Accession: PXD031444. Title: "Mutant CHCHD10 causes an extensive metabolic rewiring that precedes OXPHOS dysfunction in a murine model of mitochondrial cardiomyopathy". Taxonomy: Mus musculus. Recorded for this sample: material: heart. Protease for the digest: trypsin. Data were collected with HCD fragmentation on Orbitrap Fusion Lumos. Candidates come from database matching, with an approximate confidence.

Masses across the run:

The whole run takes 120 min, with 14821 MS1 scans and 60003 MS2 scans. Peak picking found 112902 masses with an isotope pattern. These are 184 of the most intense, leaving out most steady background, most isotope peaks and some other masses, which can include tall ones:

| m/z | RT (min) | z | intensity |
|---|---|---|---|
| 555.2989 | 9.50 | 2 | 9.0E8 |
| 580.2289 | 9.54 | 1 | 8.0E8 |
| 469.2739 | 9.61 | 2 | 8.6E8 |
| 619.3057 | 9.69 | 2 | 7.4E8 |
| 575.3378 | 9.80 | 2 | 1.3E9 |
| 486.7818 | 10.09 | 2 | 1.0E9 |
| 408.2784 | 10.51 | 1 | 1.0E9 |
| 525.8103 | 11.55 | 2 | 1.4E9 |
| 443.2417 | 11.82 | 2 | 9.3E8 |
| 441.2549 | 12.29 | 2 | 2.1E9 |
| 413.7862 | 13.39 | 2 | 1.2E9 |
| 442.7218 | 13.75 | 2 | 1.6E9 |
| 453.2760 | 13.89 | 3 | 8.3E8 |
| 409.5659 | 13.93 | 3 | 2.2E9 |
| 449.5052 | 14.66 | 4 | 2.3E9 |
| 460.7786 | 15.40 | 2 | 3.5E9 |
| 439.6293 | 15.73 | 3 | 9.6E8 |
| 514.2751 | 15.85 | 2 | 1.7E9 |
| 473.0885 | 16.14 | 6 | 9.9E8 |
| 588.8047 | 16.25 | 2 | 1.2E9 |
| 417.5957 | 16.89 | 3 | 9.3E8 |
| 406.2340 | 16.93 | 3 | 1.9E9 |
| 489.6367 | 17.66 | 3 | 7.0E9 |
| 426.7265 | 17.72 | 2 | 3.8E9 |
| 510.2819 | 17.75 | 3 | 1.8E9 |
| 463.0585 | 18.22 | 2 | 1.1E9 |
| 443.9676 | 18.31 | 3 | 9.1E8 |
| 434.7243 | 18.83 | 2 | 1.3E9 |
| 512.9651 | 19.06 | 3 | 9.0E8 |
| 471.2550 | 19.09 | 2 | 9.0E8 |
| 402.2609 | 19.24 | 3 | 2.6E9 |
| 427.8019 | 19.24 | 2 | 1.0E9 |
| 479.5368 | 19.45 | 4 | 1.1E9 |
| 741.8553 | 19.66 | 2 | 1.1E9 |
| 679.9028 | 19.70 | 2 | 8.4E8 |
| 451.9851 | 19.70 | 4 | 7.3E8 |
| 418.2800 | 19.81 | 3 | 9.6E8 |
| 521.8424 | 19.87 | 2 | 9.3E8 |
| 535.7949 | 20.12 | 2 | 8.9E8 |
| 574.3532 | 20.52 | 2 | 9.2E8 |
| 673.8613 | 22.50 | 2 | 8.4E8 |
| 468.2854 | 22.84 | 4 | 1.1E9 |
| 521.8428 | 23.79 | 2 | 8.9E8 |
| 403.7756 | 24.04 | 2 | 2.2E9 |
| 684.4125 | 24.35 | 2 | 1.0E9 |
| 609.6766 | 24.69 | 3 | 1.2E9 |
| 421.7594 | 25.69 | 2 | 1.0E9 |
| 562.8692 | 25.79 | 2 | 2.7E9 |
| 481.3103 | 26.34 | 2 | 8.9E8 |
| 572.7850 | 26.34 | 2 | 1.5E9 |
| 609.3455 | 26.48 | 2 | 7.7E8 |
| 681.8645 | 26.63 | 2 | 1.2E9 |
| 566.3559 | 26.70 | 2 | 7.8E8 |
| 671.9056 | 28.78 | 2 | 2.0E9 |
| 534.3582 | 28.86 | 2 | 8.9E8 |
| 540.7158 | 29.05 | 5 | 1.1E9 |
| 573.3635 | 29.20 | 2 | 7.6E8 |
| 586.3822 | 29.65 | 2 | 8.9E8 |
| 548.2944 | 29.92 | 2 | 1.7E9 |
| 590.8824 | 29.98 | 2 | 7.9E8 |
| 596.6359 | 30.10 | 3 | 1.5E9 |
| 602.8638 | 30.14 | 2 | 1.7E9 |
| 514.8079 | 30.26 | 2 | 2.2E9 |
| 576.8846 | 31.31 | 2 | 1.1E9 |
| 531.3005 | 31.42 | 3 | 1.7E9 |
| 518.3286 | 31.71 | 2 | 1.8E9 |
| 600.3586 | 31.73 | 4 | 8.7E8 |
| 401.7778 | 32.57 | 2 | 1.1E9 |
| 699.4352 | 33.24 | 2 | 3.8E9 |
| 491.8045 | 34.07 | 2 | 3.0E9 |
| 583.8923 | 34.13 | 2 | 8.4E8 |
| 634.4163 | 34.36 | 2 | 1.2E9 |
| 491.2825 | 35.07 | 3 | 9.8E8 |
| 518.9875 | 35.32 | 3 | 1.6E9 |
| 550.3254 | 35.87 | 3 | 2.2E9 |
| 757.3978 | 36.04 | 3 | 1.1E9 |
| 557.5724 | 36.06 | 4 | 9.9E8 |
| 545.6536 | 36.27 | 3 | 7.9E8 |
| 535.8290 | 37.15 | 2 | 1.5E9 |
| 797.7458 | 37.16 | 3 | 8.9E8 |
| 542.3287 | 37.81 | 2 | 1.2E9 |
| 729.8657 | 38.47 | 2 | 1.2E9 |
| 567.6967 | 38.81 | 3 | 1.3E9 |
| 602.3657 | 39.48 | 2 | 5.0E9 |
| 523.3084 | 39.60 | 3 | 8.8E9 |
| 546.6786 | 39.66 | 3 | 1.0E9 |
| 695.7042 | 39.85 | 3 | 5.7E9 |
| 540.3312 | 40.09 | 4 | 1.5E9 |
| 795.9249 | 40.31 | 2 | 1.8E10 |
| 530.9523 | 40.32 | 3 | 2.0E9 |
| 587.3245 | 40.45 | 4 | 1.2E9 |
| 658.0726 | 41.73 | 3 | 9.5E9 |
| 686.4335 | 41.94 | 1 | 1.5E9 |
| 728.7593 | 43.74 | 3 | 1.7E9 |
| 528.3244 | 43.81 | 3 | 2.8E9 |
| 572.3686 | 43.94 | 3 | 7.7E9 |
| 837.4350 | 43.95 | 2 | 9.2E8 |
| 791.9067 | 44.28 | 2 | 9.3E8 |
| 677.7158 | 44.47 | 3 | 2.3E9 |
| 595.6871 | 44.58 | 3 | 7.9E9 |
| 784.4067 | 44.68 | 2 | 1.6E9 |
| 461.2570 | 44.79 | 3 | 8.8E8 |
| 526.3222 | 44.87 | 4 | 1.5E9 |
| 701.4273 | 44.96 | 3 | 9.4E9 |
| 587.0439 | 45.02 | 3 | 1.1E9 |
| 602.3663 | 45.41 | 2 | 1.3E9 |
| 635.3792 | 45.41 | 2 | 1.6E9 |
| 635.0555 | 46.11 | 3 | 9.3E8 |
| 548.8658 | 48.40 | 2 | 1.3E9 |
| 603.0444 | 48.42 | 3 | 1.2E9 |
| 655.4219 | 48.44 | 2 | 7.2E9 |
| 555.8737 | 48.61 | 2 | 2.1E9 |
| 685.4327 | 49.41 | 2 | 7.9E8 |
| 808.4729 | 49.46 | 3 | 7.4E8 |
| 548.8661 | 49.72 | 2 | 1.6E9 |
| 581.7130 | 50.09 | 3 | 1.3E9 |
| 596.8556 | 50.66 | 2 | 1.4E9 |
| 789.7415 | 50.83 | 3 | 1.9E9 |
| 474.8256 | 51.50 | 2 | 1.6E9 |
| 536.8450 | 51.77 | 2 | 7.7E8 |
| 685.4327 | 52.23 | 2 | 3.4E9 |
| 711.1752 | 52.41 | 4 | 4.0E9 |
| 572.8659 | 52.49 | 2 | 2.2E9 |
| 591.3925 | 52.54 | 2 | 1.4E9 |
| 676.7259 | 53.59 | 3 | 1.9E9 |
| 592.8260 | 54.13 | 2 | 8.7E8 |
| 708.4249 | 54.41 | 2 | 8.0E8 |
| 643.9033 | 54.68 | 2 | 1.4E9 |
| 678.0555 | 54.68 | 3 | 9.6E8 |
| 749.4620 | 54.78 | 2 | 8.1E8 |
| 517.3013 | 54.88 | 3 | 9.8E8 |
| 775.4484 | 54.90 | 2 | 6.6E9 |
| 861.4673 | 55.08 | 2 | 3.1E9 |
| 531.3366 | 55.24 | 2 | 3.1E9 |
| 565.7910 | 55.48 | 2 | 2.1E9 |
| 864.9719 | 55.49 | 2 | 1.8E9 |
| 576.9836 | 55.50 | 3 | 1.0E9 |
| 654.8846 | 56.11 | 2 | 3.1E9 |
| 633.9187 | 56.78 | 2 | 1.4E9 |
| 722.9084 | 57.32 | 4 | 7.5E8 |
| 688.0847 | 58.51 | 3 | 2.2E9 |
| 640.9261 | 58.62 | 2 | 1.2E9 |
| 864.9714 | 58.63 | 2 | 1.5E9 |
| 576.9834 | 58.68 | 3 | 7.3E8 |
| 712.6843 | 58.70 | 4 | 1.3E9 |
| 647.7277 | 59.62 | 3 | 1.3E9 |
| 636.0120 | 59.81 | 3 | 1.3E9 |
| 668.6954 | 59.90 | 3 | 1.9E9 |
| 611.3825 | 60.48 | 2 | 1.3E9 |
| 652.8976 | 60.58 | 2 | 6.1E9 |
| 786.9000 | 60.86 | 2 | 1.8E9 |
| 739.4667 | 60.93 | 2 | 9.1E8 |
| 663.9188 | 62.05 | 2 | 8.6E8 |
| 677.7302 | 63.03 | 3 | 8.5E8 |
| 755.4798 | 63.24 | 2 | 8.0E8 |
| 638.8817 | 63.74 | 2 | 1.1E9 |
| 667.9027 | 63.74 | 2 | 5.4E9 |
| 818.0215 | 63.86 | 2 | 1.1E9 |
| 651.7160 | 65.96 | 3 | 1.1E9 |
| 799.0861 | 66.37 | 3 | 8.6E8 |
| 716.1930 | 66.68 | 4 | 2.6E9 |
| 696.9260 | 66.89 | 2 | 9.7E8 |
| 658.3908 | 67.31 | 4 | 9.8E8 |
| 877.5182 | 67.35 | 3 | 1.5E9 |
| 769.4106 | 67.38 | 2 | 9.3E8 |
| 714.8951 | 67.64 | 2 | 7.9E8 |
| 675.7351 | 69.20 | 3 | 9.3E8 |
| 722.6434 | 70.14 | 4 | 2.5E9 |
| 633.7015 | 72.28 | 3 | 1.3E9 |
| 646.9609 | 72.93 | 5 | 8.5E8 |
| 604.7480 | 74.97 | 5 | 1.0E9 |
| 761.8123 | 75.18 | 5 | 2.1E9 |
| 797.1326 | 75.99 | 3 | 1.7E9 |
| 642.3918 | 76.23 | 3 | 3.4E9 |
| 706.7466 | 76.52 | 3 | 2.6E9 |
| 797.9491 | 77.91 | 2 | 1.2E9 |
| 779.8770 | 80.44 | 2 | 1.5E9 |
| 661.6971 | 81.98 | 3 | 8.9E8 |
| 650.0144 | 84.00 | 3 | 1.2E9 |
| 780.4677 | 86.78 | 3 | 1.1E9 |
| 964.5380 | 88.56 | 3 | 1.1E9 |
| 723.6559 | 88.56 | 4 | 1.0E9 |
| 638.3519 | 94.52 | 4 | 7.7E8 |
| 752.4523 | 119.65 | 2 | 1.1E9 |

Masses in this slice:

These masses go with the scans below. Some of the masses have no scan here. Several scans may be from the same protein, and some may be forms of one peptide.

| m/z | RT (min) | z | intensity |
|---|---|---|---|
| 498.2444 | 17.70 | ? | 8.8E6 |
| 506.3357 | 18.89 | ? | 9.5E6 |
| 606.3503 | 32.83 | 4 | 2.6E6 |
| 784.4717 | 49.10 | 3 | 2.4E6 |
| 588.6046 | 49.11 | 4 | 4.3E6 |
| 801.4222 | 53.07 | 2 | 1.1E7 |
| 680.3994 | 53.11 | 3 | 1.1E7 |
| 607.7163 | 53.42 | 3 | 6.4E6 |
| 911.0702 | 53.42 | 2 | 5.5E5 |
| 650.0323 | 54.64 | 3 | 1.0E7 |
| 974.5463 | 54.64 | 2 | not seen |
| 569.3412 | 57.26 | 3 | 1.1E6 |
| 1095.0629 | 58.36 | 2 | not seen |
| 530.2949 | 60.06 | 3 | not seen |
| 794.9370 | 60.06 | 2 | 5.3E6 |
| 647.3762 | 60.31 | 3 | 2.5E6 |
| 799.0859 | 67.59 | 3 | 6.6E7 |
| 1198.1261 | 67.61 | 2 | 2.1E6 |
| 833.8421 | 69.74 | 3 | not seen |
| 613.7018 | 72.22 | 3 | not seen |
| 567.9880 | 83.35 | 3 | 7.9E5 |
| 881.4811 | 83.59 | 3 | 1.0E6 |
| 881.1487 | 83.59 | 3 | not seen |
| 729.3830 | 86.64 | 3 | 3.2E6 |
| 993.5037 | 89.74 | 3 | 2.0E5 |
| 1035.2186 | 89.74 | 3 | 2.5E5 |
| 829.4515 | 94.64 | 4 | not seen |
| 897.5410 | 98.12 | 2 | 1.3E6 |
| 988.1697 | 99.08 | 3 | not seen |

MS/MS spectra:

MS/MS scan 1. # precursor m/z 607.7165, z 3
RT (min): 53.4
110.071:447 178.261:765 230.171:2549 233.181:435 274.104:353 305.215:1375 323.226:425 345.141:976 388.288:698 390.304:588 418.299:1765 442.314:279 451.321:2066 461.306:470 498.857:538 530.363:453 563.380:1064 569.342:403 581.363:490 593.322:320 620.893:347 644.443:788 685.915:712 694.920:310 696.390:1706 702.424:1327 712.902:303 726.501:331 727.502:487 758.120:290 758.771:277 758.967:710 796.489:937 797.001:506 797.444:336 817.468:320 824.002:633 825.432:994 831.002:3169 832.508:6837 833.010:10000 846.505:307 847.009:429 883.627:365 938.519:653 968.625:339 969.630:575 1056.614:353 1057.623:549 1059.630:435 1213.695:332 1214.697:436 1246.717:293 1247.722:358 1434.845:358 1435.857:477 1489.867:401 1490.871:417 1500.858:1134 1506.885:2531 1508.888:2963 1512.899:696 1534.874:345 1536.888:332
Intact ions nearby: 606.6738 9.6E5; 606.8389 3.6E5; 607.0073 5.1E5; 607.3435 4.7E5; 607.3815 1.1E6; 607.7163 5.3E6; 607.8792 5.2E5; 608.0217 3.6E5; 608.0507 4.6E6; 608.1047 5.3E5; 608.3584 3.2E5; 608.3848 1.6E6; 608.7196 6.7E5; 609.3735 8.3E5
Best candidate: [TMTpro]-LYDEIK[TMTpro]K[TMTpro]
Reliability: 0.99
Also possible: none found
What each peak is:
- 451.321: y1
- 418.299: b1
- 696.390: b3
- 305.215: whole tag
- 702.424: y6++
- 563.380: y4++
- 825.432: b4
- 685.915: b6++
- 938.519: b5
- 390.304: a1
- 498.857: y3++
- 581.363: b2
- 883.627: y2
- 620.893: y5++
- 442.314: y2++

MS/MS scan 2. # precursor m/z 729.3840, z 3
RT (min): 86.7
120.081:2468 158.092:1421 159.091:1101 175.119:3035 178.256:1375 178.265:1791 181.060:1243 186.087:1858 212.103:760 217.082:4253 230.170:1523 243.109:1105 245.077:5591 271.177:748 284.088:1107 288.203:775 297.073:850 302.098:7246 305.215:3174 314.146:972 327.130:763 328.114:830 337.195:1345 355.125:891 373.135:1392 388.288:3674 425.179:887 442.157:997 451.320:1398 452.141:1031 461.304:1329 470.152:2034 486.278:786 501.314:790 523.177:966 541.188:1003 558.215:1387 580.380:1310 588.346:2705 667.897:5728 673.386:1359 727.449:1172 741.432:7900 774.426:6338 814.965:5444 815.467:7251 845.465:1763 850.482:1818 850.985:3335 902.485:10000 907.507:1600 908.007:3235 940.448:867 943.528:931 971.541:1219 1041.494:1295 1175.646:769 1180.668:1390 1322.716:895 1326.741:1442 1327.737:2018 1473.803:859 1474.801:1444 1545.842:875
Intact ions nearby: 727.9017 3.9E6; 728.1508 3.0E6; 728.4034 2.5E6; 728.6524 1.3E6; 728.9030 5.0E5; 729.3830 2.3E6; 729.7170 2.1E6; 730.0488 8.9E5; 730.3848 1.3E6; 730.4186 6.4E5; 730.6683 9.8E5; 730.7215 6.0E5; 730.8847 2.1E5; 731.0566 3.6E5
Best candidate: DEGANAFFK[TMTpro]GAWSNVLR
Reliability: 0.99
Also possible: none found
What each peak is:
- 902.485: y8
- 741.432: y10++
- 815.467: y11++ 13C
- 302.098: b3
- 774.426: y6
- 667.897: y9++
- 245.077: b2
- 814.965: y11++
- 217.082: a2
- 850.985: y12++ 13C
- 908.007: y13++ 13C
- 305.215: whole tag
- 175.119: y1
- 588.346: y5
- 120.081: immonium F
- 470.152: b5-NH3
- 186.087: int(AN)
- 850.482: y12++
- 845.465: y7
- 907.507: y13++
- 158.092: y1-NH3
- 373.135: b4
- 558.215: b6
- 580.380: int(FK[TMTpro])
- 971.541: y15++
- 727.449: int(FFK[TMTpro])
- 284.088: b3-H2O
- 243.109: int(GAN)
- 159.091: immonium W
- 541.188: b6-NH3
- 314.146: int(GANA)
- 355.125: b4-H2O
- 501.314: y4
- 288.203: y2
- 271.177: y2-NH3

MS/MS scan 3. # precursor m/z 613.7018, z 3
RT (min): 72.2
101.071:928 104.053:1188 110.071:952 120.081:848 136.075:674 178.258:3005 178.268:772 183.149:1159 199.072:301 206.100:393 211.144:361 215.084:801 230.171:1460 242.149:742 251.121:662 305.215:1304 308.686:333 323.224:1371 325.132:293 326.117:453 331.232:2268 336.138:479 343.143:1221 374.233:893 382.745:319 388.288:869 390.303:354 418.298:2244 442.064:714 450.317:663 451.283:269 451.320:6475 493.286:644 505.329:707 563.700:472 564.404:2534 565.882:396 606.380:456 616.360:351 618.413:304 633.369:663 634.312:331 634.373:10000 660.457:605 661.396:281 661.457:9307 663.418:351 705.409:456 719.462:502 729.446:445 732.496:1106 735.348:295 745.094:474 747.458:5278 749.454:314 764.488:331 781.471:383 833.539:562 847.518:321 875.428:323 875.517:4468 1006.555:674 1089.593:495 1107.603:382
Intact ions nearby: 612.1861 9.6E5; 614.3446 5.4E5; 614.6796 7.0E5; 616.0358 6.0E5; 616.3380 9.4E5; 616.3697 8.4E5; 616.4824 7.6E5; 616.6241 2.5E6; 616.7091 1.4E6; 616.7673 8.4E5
Best candidate: [TMTpro]-ISEIQMTAPLK[TMTpro]
Reliability: 0.99
Also possible: none found
What each peak is:
- 634.373: b3
- 661.457: y3
- 451.320: y1
- 747.458: b4
- 875.517: b5
- 564.404: y2
- 331.232: y3++
- 418.298: b1
- 305.215: whole tag
- 104.053: immonium M
- 183.149: int(PL-CO)
- 732.496: y4
- 101.071: immonium Q
- 242.149: int(IQ)
- 505.329: b2
- 1006.555: b6
- 833.539: y5
- 719.462: a4
- 1089.593: b7-H2O
- 606.380: a3
- 729.446: b4-H2O
- 1107.603: b7
- 211.144: int(PL)
- 390.303: a1
- 616.360: b3-H2O
- 847.518: a5

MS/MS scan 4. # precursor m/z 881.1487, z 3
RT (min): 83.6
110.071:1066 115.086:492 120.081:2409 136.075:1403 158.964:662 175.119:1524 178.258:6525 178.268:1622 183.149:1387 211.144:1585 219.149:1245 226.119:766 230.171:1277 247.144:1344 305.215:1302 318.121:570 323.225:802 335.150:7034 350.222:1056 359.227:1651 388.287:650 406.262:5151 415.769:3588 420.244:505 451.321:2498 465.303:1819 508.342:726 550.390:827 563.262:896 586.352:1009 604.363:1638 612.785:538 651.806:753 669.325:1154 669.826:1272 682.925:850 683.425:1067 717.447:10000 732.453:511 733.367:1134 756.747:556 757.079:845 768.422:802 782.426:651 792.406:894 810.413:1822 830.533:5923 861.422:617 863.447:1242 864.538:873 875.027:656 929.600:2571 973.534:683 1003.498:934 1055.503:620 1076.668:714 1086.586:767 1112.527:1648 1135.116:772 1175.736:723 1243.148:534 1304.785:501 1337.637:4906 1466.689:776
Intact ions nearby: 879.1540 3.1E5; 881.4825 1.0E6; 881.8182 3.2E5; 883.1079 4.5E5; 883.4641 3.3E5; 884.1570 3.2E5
Best candidate: [TMTpro]-TPTLIVFVEPQGGHQGILDC[Carbamidomethyl]R
Reliability: 0.90
Also possible: none found
What each peak is:
- 717.447: b4
- 335.150: y2
- 830.533: b5
- 406.262: b1
- 1337.637: y12
- 929.600: b6
- 120.081: immonium F
- 1112.527: y10
- 604.363: b3
- 175.119: y1
- 247.144: int(VF)
- 305.215: whole tag
- 669.826: y12++ 13C
- 219.149: int(VF-CO)
- 669.325: y12++
- 733.367: y6
- 110.071: immonium H
- 586.352: b3-H2O
- 563.262: y4
- 1466.689: y13
- 226.119: int(PQ)
- 1175.736: b8
- 1076.668: b7
- 1055.503: y9
- 861.422: y7
- 318.121: y2-NH3
- 1304.785: b9

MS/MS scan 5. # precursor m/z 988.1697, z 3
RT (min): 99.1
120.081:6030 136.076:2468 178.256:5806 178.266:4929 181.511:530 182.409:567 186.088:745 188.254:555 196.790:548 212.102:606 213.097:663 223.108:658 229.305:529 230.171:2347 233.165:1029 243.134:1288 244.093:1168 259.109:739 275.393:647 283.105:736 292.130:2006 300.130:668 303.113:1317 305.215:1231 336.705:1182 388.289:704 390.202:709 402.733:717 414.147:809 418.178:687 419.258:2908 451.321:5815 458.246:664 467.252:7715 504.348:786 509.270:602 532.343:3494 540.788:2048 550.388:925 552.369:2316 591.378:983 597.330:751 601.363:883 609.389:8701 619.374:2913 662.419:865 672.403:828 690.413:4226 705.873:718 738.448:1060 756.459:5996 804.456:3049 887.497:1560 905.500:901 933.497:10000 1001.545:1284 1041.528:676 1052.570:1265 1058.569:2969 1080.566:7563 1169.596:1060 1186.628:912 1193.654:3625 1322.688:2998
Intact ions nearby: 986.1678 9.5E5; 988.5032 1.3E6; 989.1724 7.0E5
Best candidate: [TMTpro]-NISANEFLEFGSYQGNMFGTK[TMTpro]
Reliability: 0.99
Also possible: none found
What each peak is:
- 933.497: b6
- 609.389: y3
- 1080.566: b7
- 120.081: immonium F
- 756.459: y4
- 451.321: y1
- 690.413: b4
- 1193.654: b8
- 532.343: b2
- 804.456: b5
- 1322.688: b9
- 1058.569: y7
- 619.374: b3
- 419.258: b1
- 136.076: immonium Y
- 552.369: y2
- 292.130: int(YQ)
- 887.497: y5
- 303.113: int(GNM)
- 243.134: int(LE)
- 1001.545: y6
- 1052.570: a7
- 305.215: whole tag
- 244.093: int(NE)
- 1169.596: y8-NH3
- 738.448: y4-H2O
- 591.378: a3
- 1186.628: y8
- 905.500: a6
- 601.363: b3-H2O
- 662.419: a4
- 672.403: b4-H2O
- 504.348: a2
- 186.088: int(AN)
- 390.202: int(EFL)
- 1041.528: y7-NH3
- 300.130: int(QGN)

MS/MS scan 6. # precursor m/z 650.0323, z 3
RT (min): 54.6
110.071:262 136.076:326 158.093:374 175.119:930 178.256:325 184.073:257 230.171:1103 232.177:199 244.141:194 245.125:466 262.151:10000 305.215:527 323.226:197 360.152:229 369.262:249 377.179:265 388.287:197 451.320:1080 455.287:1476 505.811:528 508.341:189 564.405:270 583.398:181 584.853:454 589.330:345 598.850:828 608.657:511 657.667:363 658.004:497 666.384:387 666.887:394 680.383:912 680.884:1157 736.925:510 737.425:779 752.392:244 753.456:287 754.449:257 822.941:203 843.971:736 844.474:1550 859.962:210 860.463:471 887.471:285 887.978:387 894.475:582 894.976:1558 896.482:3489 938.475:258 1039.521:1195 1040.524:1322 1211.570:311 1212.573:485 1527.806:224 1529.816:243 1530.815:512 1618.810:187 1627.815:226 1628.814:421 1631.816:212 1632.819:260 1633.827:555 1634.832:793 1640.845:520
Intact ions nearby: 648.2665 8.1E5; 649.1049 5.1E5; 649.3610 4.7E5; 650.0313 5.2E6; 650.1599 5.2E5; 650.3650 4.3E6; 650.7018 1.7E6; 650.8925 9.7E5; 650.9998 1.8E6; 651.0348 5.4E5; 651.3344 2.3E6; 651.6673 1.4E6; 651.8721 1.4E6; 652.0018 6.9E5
Best candidate: [TMTpro]-K[TMTpro]GDTWYLVDSR
Reliability: 0.99
Also possible: none found
What each peak is:
- 262.151: y2
- 455.287: b3++
- 1040.524: y8 13C
- 1039.521: y8
- 680.884: b6++ 13C
- 175.119: y1
- 680.383: b6++
- 598.850: b5++
- 737.425: b7++ 13C
- 843.971: b9++
- 505.811: b4++
- 305.215: whole tag
- 736.925: b7++
- 245.125: y2-NH3
- 158.093: y1-NH3
- 589.330: y5
- 136.076: immonium Y
- 1211.570: y10
- 377.179: y3
- 938.475: y7
- 369.262: b1++
- 752.392: y6
- 360.152: y3-NH3
- 244.141: y2-H2O

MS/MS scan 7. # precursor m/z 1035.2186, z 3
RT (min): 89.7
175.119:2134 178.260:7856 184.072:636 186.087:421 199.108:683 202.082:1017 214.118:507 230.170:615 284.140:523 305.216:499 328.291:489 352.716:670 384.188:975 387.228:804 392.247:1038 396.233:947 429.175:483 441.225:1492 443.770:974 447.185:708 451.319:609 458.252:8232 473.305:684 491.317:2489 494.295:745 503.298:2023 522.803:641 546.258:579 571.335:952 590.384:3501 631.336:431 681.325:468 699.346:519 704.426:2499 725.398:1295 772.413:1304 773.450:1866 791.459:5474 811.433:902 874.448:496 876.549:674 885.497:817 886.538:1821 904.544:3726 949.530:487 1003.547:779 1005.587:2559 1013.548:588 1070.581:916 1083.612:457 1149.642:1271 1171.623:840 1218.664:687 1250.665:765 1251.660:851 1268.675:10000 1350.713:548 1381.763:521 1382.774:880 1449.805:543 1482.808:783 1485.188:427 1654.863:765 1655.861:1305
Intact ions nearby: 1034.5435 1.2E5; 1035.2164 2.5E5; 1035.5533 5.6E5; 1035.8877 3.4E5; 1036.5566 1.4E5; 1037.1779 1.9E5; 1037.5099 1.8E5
Best candidate: [TMTpro]-SVVNSITGSSNVGDTLPTGQLSNIPWR
Reliability: 0.99
Also possible: none found
What each peak is:
- 1268.675: y11
- 458.252: y3
- 791.459: b5
- 904.544: b6
- 590.384: b3
- 1005.587: b7
- 704.426: b4
- 491.317: b2
- 175.119: y1
- 773.450: b5-H2O
- 886.538: b6-H2O
- 441.225: y3-NH3
- 1655.861: y15 13C
- 772.413: y6
- 1149.642: b9
- 392.247: b1
- 202.082: int(NS)
- 384.188: int(PTGQ)
- 571.335: y4
- 1070.581: y9
- 1251.660: y11-NH3
- 1171.623: y10
- 885.497: y7
- 1482.808: y13
- 1250.665: y11-H2O
- 1654.863: y15
- 1218.664: b10-H2O
- 473.305: b2-H2O
- 199.108: int(PT)
- 876.549: a6
- 184.072: int(NS-H2O)
- 1013.548: y8
- 1350.713: b11
- 1449.805: b12
- 284.140: int(PW)
- 1381.763: y12
- 214.118: int(VN)
- 305.216: whole tag
- 186.087: int(GQ)

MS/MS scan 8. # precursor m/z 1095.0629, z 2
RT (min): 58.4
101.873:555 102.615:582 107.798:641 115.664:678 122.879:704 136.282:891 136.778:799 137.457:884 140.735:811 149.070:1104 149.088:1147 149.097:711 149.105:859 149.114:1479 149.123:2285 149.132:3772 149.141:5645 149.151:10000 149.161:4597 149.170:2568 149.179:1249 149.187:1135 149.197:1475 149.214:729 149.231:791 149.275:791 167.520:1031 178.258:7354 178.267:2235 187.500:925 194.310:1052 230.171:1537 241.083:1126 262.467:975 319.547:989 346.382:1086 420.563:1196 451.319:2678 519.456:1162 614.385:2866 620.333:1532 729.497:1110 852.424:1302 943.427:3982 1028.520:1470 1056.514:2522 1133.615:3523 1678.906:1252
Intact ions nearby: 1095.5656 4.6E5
Best candidate: [TMTpro]-NSNYC[Carbamidomethyl]LPSYTAYK[TMTpro]
Reliability: 0.90
Also possible: none found
What each peak is:
- 943.427: b5
- 1133.615: y7
- 614.385: y2
- 451.319: y1
- 1056.514: b6
- 620.333: b3
- 1028.520: a6

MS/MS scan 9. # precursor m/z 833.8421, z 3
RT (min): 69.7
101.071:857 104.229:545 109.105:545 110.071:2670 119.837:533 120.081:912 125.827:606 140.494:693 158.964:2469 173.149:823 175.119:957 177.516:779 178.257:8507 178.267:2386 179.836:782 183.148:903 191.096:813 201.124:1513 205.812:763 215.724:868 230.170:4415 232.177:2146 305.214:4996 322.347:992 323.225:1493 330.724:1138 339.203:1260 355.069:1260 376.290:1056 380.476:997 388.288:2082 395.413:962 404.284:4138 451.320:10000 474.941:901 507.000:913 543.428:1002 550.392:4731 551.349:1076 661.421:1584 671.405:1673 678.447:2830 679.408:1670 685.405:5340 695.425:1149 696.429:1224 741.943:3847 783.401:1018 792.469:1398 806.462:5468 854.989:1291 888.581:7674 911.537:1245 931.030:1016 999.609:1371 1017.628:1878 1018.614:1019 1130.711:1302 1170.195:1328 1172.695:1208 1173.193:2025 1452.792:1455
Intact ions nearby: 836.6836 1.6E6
Best candidate: [TMTpro]-VFQK[TMTpro]EEIEPLQVK[TMTpro]
Reliability: 0.99
Also possible: none found
What each peak is:
- 451.320: y1
- 888.581: y5
- 806.462: b8++
- 685.405: b6++
- 305.214: whole tag
- 550.392: y2
- 404.284: b1
- 741.943: b7++
- 678.447: y3
- 1017.628: y6
- 679.408: b3
- 661.421: y3-NH3
- 999.609: y6-H2O
- 1130.711: y7
- 854.989: b9++
- 339.203: int(PLQ)
- 911.537: b10++
- 551.349: b2
- 376.290: a1
- 120.081: immonium F
- 101.071: immonium Q

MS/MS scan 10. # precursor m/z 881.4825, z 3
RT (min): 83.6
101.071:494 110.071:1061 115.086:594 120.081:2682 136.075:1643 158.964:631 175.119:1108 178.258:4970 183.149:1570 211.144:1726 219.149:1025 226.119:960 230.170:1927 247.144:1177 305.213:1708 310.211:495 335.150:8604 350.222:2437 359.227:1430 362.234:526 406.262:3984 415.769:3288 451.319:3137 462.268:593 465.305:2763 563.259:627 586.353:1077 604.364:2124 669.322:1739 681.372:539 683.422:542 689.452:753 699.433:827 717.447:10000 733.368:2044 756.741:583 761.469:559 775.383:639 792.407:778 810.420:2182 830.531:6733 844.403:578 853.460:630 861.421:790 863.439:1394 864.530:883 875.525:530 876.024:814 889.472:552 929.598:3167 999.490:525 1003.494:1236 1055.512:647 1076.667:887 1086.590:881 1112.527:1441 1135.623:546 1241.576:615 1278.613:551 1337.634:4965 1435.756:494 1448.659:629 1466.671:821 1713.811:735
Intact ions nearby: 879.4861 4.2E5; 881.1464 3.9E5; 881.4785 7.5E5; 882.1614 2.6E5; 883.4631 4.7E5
Best candidate: [TMTpro]-TPTLIVFVEPQGGHQGILDC[Carbamidomethyl]R isolated at M+1
Reliability: 0.90
Also possible: none found
What each peak is:
- 717.447: b4
- 335.150: y2
- 830.531: b5
- 1337.634: y12
- 406.262: b1
- 929.598: b6
- 120.081: immonium F
- 604.364: b3
- 733.368: y6
- 669.322: y12++
- 305.213: whole tag
- 1112.527: y10
- 247.144: int(VF)
- 175.119: y1
- 586.353: b3-H2O
- 110.071: immonium H
- 219.149: int(VF-CO)
- 226.119: int(PQ)
- 1076.667: b7
- 699.433: b4-H2O
- 1466.671: y13
- 861.421: y7
- 689.452: a4
- 1055.512: y9
- 1448.659: y13-H2O
- 563.259: y4
- 844.403: y7-NH3
- 101.071: immonium Q

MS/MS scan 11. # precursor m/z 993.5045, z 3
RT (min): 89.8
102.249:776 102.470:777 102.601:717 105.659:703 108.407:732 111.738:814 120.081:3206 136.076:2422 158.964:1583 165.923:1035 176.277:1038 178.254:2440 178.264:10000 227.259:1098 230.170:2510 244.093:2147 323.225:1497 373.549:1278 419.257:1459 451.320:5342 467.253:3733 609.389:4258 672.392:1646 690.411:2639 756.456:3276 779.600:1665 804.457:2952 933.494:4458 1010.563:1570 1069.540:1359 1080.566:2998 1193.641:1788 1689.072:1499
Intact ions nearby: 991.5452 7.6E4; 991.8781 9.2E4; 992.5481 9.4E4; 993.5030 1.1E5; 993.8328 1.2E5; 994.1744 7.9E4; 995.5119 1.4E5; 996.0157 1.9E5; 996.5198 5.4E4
Compared with scan 5, this peptide measures about 16.00 Da heavier. Recurring here: scan 5's b4, b5, b6, b7, b8, y1, y3 and y4.
Best candidate: [TMTpro]-NISANEFLEFGSYQGNM[Oxidation]FGTK[TMTpro]
Reliability: 0.90
Also possible: none found
What each peak is:
- 451.320: y1
- 933.494: b6
- 609.389: y3
- 756.456: y4
- 120.081: immonium F
- 1080.566: b7
- 804.457: b5
- 690.411: b4
- 136.076: immonium Y
- 244.093: int(NE)
- 1193.641: b8
- 1010.563: y7-CH4SO
- 419.257: b1

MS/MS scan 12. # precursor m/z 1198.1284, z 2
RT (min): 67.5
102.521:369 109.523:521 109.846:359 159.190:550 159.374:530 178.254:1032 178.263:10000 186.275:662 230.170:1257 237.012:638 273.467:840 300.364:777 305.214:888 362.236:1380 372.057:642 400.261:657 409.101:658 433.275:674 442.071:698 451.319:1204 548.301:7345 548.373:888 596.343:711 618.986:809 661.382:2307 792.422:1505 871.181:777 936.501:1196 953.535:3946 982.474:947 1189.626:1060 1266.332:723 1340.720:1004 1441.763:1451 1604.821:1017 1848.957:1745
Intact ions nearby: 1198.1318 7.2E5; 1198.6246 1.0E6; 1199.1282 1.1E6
Best candidate: [TMTpro]-GADIMYTGTLDC[Carbamidomethyl]WRK[TMTpro]
Reliability: 0.99
Also possible: none found
What each peak is:
- 548.301: b3
- 953.535: y4
- 661.382: b4
- 792.422: b5
- 362.236: b1
- 451.319: y1
- 936.501: y4-NH3
- 1189.626: parent-NH3++
- 305.214: whole tag
- 433.275: b2

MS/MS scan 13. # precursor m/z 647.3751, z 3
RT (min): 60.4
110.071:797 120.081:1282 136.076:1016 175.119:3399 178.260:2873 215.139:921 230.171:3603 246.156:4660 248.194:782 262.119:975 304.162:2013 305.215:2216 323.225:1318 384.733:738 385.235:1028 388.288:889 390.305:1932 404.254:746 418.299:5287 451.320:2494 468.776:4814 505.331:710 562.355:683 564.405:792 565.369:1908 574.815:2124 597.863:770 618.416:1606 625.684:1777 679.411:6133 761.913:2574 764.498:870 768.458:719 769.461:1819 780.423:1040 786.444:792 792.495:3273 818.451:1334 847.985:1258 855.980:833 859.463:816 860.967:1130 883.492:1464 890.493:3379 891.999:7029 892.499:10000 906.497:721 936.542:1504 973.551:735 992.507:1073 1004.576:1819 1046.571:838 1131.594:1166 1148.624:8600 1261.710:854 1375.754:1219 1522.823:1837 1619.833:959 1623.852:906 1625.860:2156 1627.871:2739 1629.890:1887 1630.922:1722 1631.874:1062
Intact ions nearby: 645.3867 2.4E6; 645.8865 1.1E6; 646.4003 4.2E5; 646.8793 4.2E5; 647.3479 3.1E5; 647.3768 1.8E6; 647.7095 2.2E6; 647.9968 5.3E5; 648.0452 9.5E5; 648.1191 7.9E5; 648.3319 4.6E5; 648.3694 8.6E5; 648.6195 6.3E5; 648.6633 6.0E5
Best candidate: [TMTpro]-IFNIPDEK[TMTpro]EAR
Reliability: 0.99
Also possible: none found
What each peak is:
- 1148.624: y7
- 679.411: b3
- 418.299: b1
- 468.776: y5++
- 246.156: y2
- 175.119: y1
- 792.495: b4
- 761.913: y10++
- 305.215: whole tag
- 574.815: y7++
- 390.305: a1
- 565.369: b2
- 1522.823: y10
- 1004.576: b6
- 936.542: y5
- 120.081: immonium F
- 847.985: b9++
- 1375.754: y9
- 1131.594: y7-NH3
- 262.119: int(FN)
- 764.498: a4
- 1261.710: y8
- 404.254: y4++
- 562.355: int(EK[TMTpro])

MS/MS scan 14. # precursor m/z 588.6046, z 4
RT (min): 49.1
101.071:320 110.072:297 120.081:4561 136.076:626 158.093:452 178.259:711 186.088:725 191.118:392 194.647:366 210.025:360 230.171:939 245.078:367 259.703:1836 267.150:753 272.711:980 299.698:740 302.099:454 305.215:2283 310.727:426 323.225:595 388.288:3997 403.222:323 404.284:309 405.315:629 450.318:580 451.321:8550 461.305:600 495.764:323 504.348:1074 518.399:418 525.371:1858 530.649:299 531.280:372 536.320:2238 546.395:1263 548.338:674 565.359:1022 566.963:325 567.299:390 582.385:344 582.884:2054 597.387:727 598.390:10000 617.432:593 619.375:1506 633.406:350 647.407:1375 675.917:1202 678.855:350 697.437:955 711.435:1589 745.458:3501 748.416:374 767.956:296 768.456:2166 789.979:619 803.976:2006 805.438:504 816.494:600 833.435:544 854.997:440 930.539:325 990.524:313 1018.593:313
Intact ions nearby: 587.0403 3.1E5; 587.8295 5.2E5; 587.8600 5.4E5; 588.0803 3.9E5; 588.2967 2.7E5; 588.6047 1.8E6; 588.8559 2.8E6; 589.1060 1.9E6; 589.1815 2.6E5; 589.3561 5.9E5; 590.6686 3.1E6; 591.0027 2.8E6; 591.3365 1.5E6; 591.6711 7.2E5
Best candidate: K[TMTpro]IAK[TMTpro]DEGANAFFK[TMTpro]
Reliability: 0.90
Also possible: [TMTpro]-KIAK[TMTpro]DEGANAFFK[TMTpro] (confidence 0.10)
Localization is not certain.
What each peak is (first sequence):
- 598.390: y2
- 451.321: y1
- 120.081: immonium F
- 745.458: y3
- 305.215: whole tag
- 536.320: b10+++
- 768.456: b9++
- 582.884: b5++
- 803.976: b10++
- 525.371: b4++
- 711.435: b8++
- 619.375: int(AK[TMTpro]D)
- 647.407: b6++
- 546.395: b2
- 675.917: b7++
- 504.348: int(AK[TMTpro])
- 299.698: y2++
- 186.088: int(AN)
- 548.338: int(K[TMTpro]D)
- 405.315: a1
- 816.494: y4
- 617.432: b3
- 302.099: int(DEG)
- 158.093: int(AN-CO)
- 518.399: a2
- 748.416: int(AK[TMTpro]DE)
- 245.078: int(DE)
- 930.539: y5

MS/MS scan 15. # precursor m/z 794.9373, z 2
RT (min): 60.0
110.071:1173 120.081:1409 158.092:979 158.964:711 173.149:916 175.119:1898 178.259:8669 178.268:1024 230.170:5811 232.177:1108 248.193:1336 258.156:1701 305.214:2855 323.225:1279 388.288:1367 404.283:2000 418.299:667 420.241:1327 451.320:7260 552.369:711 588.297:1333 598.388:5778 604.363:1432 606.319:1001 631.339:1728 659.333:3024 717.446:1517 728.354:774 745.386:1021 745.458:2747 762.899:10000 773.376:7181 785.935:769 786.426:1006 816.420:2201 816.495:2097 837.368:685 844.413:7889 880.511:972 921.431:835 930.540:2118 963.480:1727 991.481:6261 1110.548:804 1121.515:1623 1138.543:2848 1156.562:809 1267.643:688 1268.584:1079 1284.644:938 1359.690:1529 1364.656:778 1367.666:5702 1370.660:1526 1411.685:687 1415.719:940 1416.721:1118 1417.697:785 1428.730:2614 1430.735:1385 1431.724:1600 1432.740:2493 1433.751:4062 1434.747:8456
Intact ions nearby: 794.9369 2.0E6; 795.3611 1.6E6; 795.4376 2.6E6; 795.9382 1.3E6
Compared with scan 14, this peptide measures about 762.53 Da lighter. Shared peaks include scan 14's y1, y2, y3, y4 and y5.
Best candidate: [TMTpro]-DE[Dehydrated]GANAFFK[TMTpro]
Reliability: 0.85
Also possible: none found
What each peak is:
- 844.413: b6
- 451.320: y1
- 773.376: b5
- 991.481: b7
- 598.388: y2
- 659.333: b4
- 305.214: whole tag
- 1138.543: b8
- 745.458: y3
- 816.420: a6
- 930.540: y5
- 816.495: y4
- 631.339: a4
- 963.480: a7
- 1121.515: b8-NH3
- 120.081: immonium F
- 588.297: b3
- 420.241: b1
- 745.386: a5
- 786.426: parent-NH3++
- 1110.548: a8
- 785.935: parent-H2O++

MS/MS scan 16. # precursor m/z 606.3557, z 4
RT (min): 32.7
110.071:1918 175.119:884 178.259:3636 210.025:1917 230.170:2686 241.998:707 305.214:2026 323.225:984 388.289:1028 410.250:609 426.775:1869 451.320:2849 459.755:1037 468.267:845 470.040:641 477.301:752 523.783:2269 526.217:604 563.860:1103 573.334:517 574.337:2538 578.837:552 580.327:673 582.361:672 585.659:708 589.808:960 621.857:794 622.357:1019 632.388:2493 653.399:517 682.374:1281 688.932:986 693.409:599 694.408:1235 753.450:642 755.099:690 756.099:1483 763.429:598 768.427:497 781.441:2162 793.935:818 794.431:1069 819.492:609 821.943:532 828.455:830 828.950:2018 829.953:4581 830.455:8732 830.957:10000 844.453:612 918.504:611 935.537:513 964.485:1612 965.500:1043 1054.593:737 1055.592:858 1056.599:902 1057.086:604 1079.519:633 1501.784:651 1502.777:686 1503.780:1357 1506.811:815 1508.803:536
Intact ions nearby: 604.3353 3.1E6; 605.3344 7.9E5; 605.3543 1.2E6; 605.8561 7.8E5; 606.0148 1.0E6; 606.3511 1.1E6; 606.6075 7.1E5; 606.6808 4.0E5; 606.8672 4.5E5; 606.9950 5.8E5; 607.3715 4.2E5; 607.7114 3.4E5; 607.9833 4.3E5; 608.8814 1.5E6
Best candidate: [TMTpro]-FETVHQIHK[TMTpro]QDK[TMTpro]
Reliability: 0.99
Also possible: none found
What each peak is:
- 451.320: y1
- 632.388: y5++
- 523.783: b6++
- 781.441: b4
- 305.214: whole tag
- 110.071: immonium H
- 682.374: b3
- 694.408: y3
- 563.860: y4++
- 459.755: b5++
- 688.932: y6++
- 580.327: b7++
- 753.450: a4
- 918.504: b5
- 763.429: b4-H2O

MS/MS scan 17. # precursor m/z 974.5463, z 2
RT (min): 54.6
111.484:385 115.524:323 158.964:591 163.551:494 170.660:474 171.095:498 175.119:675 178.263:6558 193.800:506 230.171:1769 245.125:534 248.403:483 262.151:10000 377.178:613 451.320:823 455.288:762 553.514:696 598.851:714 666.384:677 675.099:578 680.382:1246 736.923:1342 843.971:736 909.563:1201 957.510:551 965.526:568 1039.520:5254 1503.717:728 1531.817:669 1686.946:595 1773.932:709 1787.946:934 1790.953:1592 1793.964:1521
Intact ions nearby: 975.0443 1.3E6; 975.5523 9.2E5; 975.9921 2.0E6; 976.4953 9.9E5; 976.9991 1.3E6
The same neutral mass as scan 6, at another charge and at about the same time. Recurring here: scan 6's b5++, b6++, b7++, b9++, y1, y2, y3 and y8.
Best candidate: [TMTpro]-K[TMTpro]GDTWYLVDSR
Reliability: 0.99
Also possible: none found
What each peak is:
- 262.151: y2
- 1039.520: y8
- 736.923: b7++
- 680.382: b6++
- 909.563: b3
- 843.971: b9++
- 598.851: b5++
- 175.119: y1
- 377.178: y3
- 1686.946: b9
- 245.125: y2-NH3

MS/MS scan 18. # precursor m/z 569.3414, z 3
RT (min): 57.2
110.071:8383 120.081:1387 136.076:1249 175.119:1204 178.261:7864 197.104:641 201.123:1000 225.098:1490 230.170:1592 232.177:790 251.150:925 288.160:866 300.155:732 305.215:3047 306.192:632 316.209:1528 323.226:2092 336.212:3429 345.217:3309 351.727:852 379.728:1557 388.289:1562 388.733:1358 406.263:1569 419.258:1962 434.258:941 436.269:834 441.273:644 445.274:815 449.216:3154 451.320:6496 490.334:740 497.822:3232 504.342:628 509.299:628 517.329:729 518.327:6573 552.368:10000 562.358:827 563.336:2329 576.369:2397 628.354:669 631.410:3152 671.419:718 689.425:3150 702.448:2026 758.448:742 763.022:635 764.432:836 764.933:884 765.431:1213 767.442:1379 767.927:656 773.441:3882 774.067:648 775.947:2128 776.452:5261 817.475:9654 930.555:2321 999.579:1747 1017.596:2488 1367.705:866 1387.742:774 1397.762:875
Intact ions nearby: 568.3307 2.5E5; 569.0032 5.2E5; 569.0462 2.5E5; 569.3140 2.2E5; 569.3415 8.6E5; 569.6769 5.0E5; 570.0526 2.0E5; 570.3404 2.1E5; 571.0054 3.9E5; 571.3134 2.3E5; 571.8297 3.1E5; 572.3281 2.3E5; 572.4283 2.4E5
Best candidate: [TMTpro]-NVLADLSHTK[TMTpro]
Reliability: 0.99
Also possible: none found
What each peak is:
- 552.368: y2
- 817.475: b5
- 110.071: immonium H
- 518.327: b2
- 451.320: y1
- 776.452: y4
- 336.212: y3-H2O++
- 345.217: y3++
- 631.410: b3
- 689.425: y3
- 305.215: whole tag
- 1017.596: b7
- 563.336: parent-H2O+++
- 930.555: b6
- 702.448: b4
- 419.258: b1
- 999.579: b7-H2O
- 379.728: y4-H2O++
- 225.098: int(SH)
- 388.733: y4++
- 201.123: int(LS)
- 436.269: y5-H2O++
- 445.274: y5++
- 758.448: y4-H2O
- 490.334: a2
- 300.155: int(LAD)
- 671.419: y3-H2O
- 628.354: b9++
- 197.104: int(SH-CO)

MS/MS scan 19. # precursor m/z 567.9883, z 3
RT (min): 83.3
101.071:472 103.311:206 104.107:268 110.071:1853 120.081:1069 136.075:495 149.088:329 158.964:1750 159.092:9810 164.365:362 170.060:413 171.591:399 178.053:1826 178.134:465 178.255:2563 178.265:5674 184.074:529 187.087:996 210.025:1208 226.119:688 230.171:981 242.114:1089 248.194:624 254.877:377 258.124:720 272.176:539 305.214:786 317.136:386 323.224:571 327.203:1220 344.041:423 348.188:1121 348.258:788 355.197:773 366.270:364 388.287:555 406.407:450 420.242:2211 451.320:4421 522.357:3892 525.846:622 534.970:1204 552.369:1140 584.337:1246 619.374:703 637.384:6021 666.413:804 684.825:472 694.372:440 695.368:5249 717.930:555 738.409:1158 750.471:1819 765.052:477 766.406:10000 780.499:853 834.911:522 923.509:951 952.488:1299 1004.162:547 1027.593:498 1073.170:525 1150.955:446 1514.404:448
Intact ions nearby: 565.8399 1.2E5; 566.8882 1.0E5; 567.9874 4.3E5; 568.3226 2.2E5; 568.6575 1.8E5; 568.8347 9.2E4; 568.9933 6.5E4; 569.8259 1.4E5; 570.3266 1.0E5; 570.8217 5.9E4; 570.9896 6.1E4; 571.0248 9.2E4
Best candidate: [TMTpro]-DFQAWLDAK[TMTpro]
Reliability: 0.99
Also possible: none found
What each peak is:
- 766.406: b4
- 159.092: immonium W
- 637.384: y3
- 695.368: b3
- 451.320: y1
- 522.357: y2
- 420.242: b1
- 750.471: y4
- 952.488: b5
- 738.409: a4
- 120.081: immonium F
- 305.214: whole tag
- 258.124: int(AW)
- 619.374: y3-H2O
- 101.071: immonium Q

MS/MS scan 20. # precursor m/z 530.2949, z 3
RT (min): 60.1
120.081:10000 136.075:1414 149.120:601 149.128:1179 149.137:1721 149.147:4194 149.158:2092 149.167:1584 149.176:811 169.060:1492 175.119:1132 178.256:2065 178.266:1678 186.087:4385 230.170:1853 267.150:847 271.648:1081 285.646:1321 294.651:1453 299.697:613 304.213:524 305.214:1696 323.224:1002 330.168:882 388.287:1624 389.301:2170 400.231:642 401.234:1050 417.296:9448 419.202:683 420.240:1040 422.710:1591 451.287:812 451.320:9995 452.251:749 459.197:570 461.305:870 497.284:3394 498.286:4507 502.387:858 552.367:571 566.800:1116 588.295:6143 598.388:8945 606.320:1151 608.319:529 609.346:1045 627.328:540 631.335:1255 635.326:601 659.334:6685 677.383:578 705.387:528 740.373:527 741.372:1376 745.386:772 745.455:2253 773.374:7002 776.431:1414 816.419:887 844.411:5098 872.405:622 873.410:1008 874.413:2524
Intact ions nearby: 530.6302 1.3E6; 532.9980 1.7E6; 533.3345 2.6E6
The same neutral mass as scan 15, in a different charge state and at about the same time. Recurring here: that scan's b1, b3, b4, b5, b6, y1, y2 and y3.
Best candidate: [TMTpro]-DE[Dehydrated]GANAFFK[TMTpro]
Reliability: 0.80
Also possible: [TMTpro]-D[Dehydrated]EGANAFFK[TMTpro] (confidence 0.05)
Localization is not certain.
What each peak is (first sequence):
- 120.081: immonium F
- 451.320: y1
- 598.388: y2
- 773.374: b5
- 659.334: b4
- 588.295: b3
- 844.411: b6
- 186.087: int(AN)
- 745.455: y3
- 305.214: whole tag
- 169.060: int(E[Dehydrated]G)
- 631.335: a4
- 420.240: b1
- 816.419: a6
- 299.697: y2++

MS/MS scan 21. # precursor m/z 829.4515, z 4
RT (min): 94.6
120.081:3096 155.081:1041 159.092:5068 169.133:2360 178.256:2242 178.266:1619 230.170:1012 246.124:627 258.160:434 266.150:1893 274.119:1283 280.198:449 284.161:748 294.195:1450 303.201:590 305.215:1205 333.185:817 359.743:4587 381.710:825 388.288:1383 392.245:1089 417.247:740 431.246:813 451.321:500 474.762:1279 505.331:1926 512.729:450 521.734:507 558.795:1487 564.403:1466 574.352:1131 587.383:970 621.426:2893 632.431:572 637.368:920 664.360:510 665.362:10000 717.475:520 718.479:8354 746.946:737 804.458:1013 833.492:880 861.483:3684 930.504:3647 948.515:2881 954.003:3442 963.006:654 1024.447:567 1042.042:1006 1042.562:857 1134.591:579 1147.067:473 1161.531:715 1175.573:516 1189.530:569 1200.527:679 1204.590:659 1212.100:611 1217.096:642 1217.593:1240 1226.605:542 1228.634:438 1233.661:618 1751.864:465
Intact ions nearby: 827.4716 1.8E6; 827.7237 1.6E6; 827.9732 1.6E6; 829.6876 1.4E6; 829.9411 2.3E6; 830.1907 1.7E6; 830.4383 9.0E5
Best candidate: [TMTpro]-SC[Carbamidomethyl]LPPAC[Carbamidomethyl]FTPTSTAAPDPVLPPLPAK[TMTpro] isolated at M+1
Reliability: 0.40
Also possible: none found
What each peak is:
- 665.362: b3
- 930.504: b6
- 120.081: immonium F
- 505.331: y2-NH3
- 266.150: int(PPA)
- 305.215: whole tag
- 392.245: b1
- 637.368: a3
- 451.321: y1

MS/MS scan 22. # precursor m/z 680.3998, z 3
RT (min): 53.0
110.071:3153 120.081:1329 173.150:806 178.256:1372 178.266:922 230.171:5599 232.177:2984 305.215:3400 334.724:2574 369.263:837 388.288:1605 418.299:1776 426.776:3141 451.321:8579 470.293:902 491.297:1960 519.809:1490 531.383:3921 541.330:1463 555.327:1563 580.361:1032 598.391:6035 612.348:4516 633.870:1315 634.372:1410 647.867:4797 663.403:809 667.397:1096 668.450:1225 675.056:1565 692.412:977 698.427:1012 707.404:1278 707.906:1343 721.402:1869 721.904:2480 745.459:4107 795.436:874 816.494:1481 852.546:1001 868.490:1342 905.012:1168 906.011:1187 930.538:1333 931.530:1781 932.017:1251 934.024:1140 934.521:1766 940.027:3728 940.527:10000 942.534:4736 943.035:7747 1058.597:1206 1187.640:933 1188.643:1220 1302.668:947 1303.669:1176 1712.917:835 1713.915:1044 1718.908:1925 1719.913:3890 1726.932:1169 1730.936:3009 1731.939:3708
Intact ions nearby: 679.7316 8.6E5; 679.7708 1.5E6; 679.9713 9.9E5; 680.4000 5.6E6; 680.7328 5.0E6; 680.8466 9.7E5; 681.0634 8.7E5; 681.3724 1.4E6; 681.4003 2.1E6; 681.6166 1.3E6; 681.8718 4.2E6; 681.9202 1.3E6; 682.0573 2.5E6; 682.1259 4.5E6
Compared with scan 14, the neutral mass is about 312.21 Da lighter. Recurring here: scan 14's y1, y2, y3, y4 and y5. Shifted by that mass, divided by the ion's charge: that scan's b4++ to 369.263 (b1++ here), b5++ to 426.776 (b2++ here), b6++ to 491.297 (b3++ here), b7++ to 519.809 (b4++ here), b8++ to 555.327 (b5++ here).
Best candidate: [TMTpro]-K[TMTpro]DEGANAFFK[TMTpro]
Reliability: 0.99
Also possible: none found
What each peak is:
- 451.321: y1
- 598.391: y2
- 647.867: b7++
- 612.348: b6++
- 745.459: y3
- 305.215: whole tag
- 426.776: b2++
- 721.904: b8++ 13C
- 491.297: b3++
- 721.402: b8++
- 555.327: b5++
- 519.809: b4++
- 816.494: y4
- 930.538: y5
- 120.081: immonium F
- 1188.643: y8 13C
- 1058.597: y7
- 1303.669: y9 13C
- 852.546: b2
- 1302.668: y9
- 1187.640: y8
- 369.263: b1++

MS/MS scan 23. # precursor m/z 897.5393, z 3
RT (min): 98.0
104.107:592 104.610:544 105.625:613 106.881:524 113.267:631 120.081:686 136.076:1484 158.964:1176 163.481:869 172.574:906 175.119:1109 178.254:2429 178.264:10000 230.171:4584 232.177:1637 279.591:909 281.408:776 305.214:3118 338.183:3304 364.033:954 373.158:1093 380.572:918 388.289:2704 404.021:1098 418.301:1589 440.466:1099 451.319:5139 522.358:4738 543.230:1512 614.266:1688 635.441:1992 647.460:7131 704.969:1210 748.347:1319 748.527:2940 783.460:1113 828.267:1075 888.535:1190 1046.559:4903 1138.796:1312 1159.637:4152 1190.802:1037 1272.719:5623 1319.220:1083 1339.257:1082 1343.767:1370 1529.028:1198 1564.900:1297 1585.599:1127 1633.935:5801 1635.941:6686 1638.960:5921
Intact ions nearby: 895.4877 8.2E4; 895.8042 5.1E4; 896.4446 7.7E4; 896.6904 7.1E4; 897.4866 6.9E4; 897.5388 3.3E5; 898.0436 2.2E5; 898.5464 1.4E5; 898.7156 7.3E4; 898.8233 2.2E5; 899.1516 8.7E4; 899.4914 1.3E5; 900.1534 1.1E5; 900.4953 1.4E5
Best candidate: unassigned

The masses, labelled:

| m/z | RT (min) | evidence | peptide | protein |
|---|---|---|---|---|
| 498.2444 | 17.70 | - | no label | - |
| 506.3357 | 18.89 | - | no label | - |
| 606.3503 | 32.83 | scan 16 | [TMTpro]-FETVHQIHK[TMTpro]QDK[TMTpro] | Mpp1 |
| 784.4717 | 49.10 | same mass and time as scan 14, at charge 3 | K[TMTpro]IAK[TMTpro]DEGANAFFK[TMTpro] (site uncertain) | Slc25a4 |
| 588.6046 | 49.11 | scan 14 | K[TMTpro]IAK[TMTpro]DEGANAFFK[TMTpro] (site uncertain) | Slc25a4 |
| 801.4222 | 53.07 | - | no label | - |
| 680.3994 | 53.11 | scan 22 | [TMTpro]-K[TMTpro]DEGANAFFK[TMTpro] | Slc25a4 |
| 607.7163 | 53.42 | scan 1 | [TMTpro]-LYDEIK[TMTpro]K[TMTpro] | Slc25a4 (or a close relative) |
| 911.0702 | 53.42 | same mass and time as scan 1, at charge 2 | [TMTpro]-LYDEIK[TMTpro]K[TMTpro] | Slc25a4 (or a close relative) |
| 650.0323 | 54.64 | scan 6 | [TMTpro]-K[TMTpro]GDTWYLVDSR | Usp15 |
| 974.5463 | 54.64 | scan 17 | [TMTpro]-K[TMTpro]GDTWYLVDSR | Usp15 |
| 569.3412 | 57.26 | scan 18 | [TMTpro]-NVLADLSHTK[TMTpro] | Dst |
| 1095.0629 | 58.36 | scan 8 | [TMTpro]-NSNYC[Carbamidomethyl]LPSYTAYK[TMTpro] | Usp15 |
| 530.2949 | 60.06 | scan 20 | [TMTpro]-DE[Dehydrated]GANAFFK[TMTpro] (site uncertain) | Slc25a4 |
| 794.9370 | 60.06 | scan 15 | [TMTpro]-DE[Dehydrated]GANAFFK[TMTpro] | Slc25a4 |
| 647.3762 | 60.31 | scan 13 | [TMTpro]-IFNIPDEK[TMTpro]EAR | Usp15 |
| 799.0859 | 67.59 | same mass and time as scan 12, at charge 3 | [TMTpro]-GADIMYTGTLDC[Carbamidomethyl]WRK[TMTpro] | Slc25a4 |
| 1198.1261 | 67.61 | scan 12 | [TMTpro]-GADIMYTGTLDC[Carbamidomethyl]WRK[TMTpro] | Slc25a4 |
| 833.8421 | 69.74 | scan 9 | [TMTpro]-VFQK[TMTpro]EEIEPLQVK[TMTpro] | Dst |
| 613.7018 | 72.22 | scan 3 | [TMTpro]-ISEIQMTAPLK[TMTpro] | Dst |
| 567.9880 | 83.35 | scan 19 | [TMTpro]-DFQAWLDAK[TMTpro] | Dst |
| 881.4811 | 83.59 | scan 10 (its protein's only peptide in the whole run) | [TMTpro]-TPTLIVFVEPQGGHQGILDC[Carbamidomethyl]R isolated at M+1 | Siglec1 (rests on one peptide) |
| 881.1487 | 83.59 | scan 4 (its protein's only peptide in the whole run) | [TMTpro]-TPTLIVFVEPQGGHQGILDC[Carbamidomethyl]R | Siglec1 (rests on one peptide) |
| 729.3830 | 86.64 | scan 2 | DEGANAFFK[TMTpro]GAWSNVLR | Slc25a4 |
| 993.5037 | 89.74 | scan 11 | [TMTpro]-NISANEFLEFGSYQGNM[Oxidation]FGTK[TMTpro] | Mpp1 |
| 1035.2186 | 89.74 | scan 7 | [TMTpro]-SVVNSITGSSNVGDTLPTGQLSNIPWR | Ap3m1 |
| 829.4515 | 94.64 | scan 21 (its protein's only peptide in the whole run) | [TMTpro]-SC[Carbamidomethyl]LPPAC[Carbamidomethyl]FTPTSTAAPDPVLPPLPAK[TMTpro] isolated at M+1 (only a guess) | Arap1, if the peptide is right (rests on one peptide) |
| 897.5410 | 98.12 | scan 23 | no label | - |
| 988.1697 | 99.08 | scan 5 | [TMTpro]-NISANEFLEFGSYQGNMFGTK[TMTpro] | Mpp1 |

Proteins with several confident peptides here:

- Scans 1, 2, 12, 14, 15, 20 and 22: 6 peptides of ADP/ATP translocase 1 (Slc25a4, P48962). These scans cover residues 246-280 and 290-296 of its 298 residues. 1 of the peptides could also come from a close relative.
- Scans 3, 9, 18 and 19: 4 peptides of Dystonin (Dst, Q91ZU6). These scans cover residues 660-670, 3485-3494, 4788-4796 and 5257-5269 of its 7393 residues.
- Scans 5, 11 and 16: 2 peptides of 55 kDa erythrocyte membrane protein (Mpp1, P70290). These scans cover residues 342-374 of its 466 residues.
- Scans 6, 8, 13 and 17: 3 peptides of Ubiquitin carboxyl-terminal hydrolase 15 (Usp15, Q8R5H1). These scans cover residues 26-36, 168-178 and 260-272 of its 981 residues.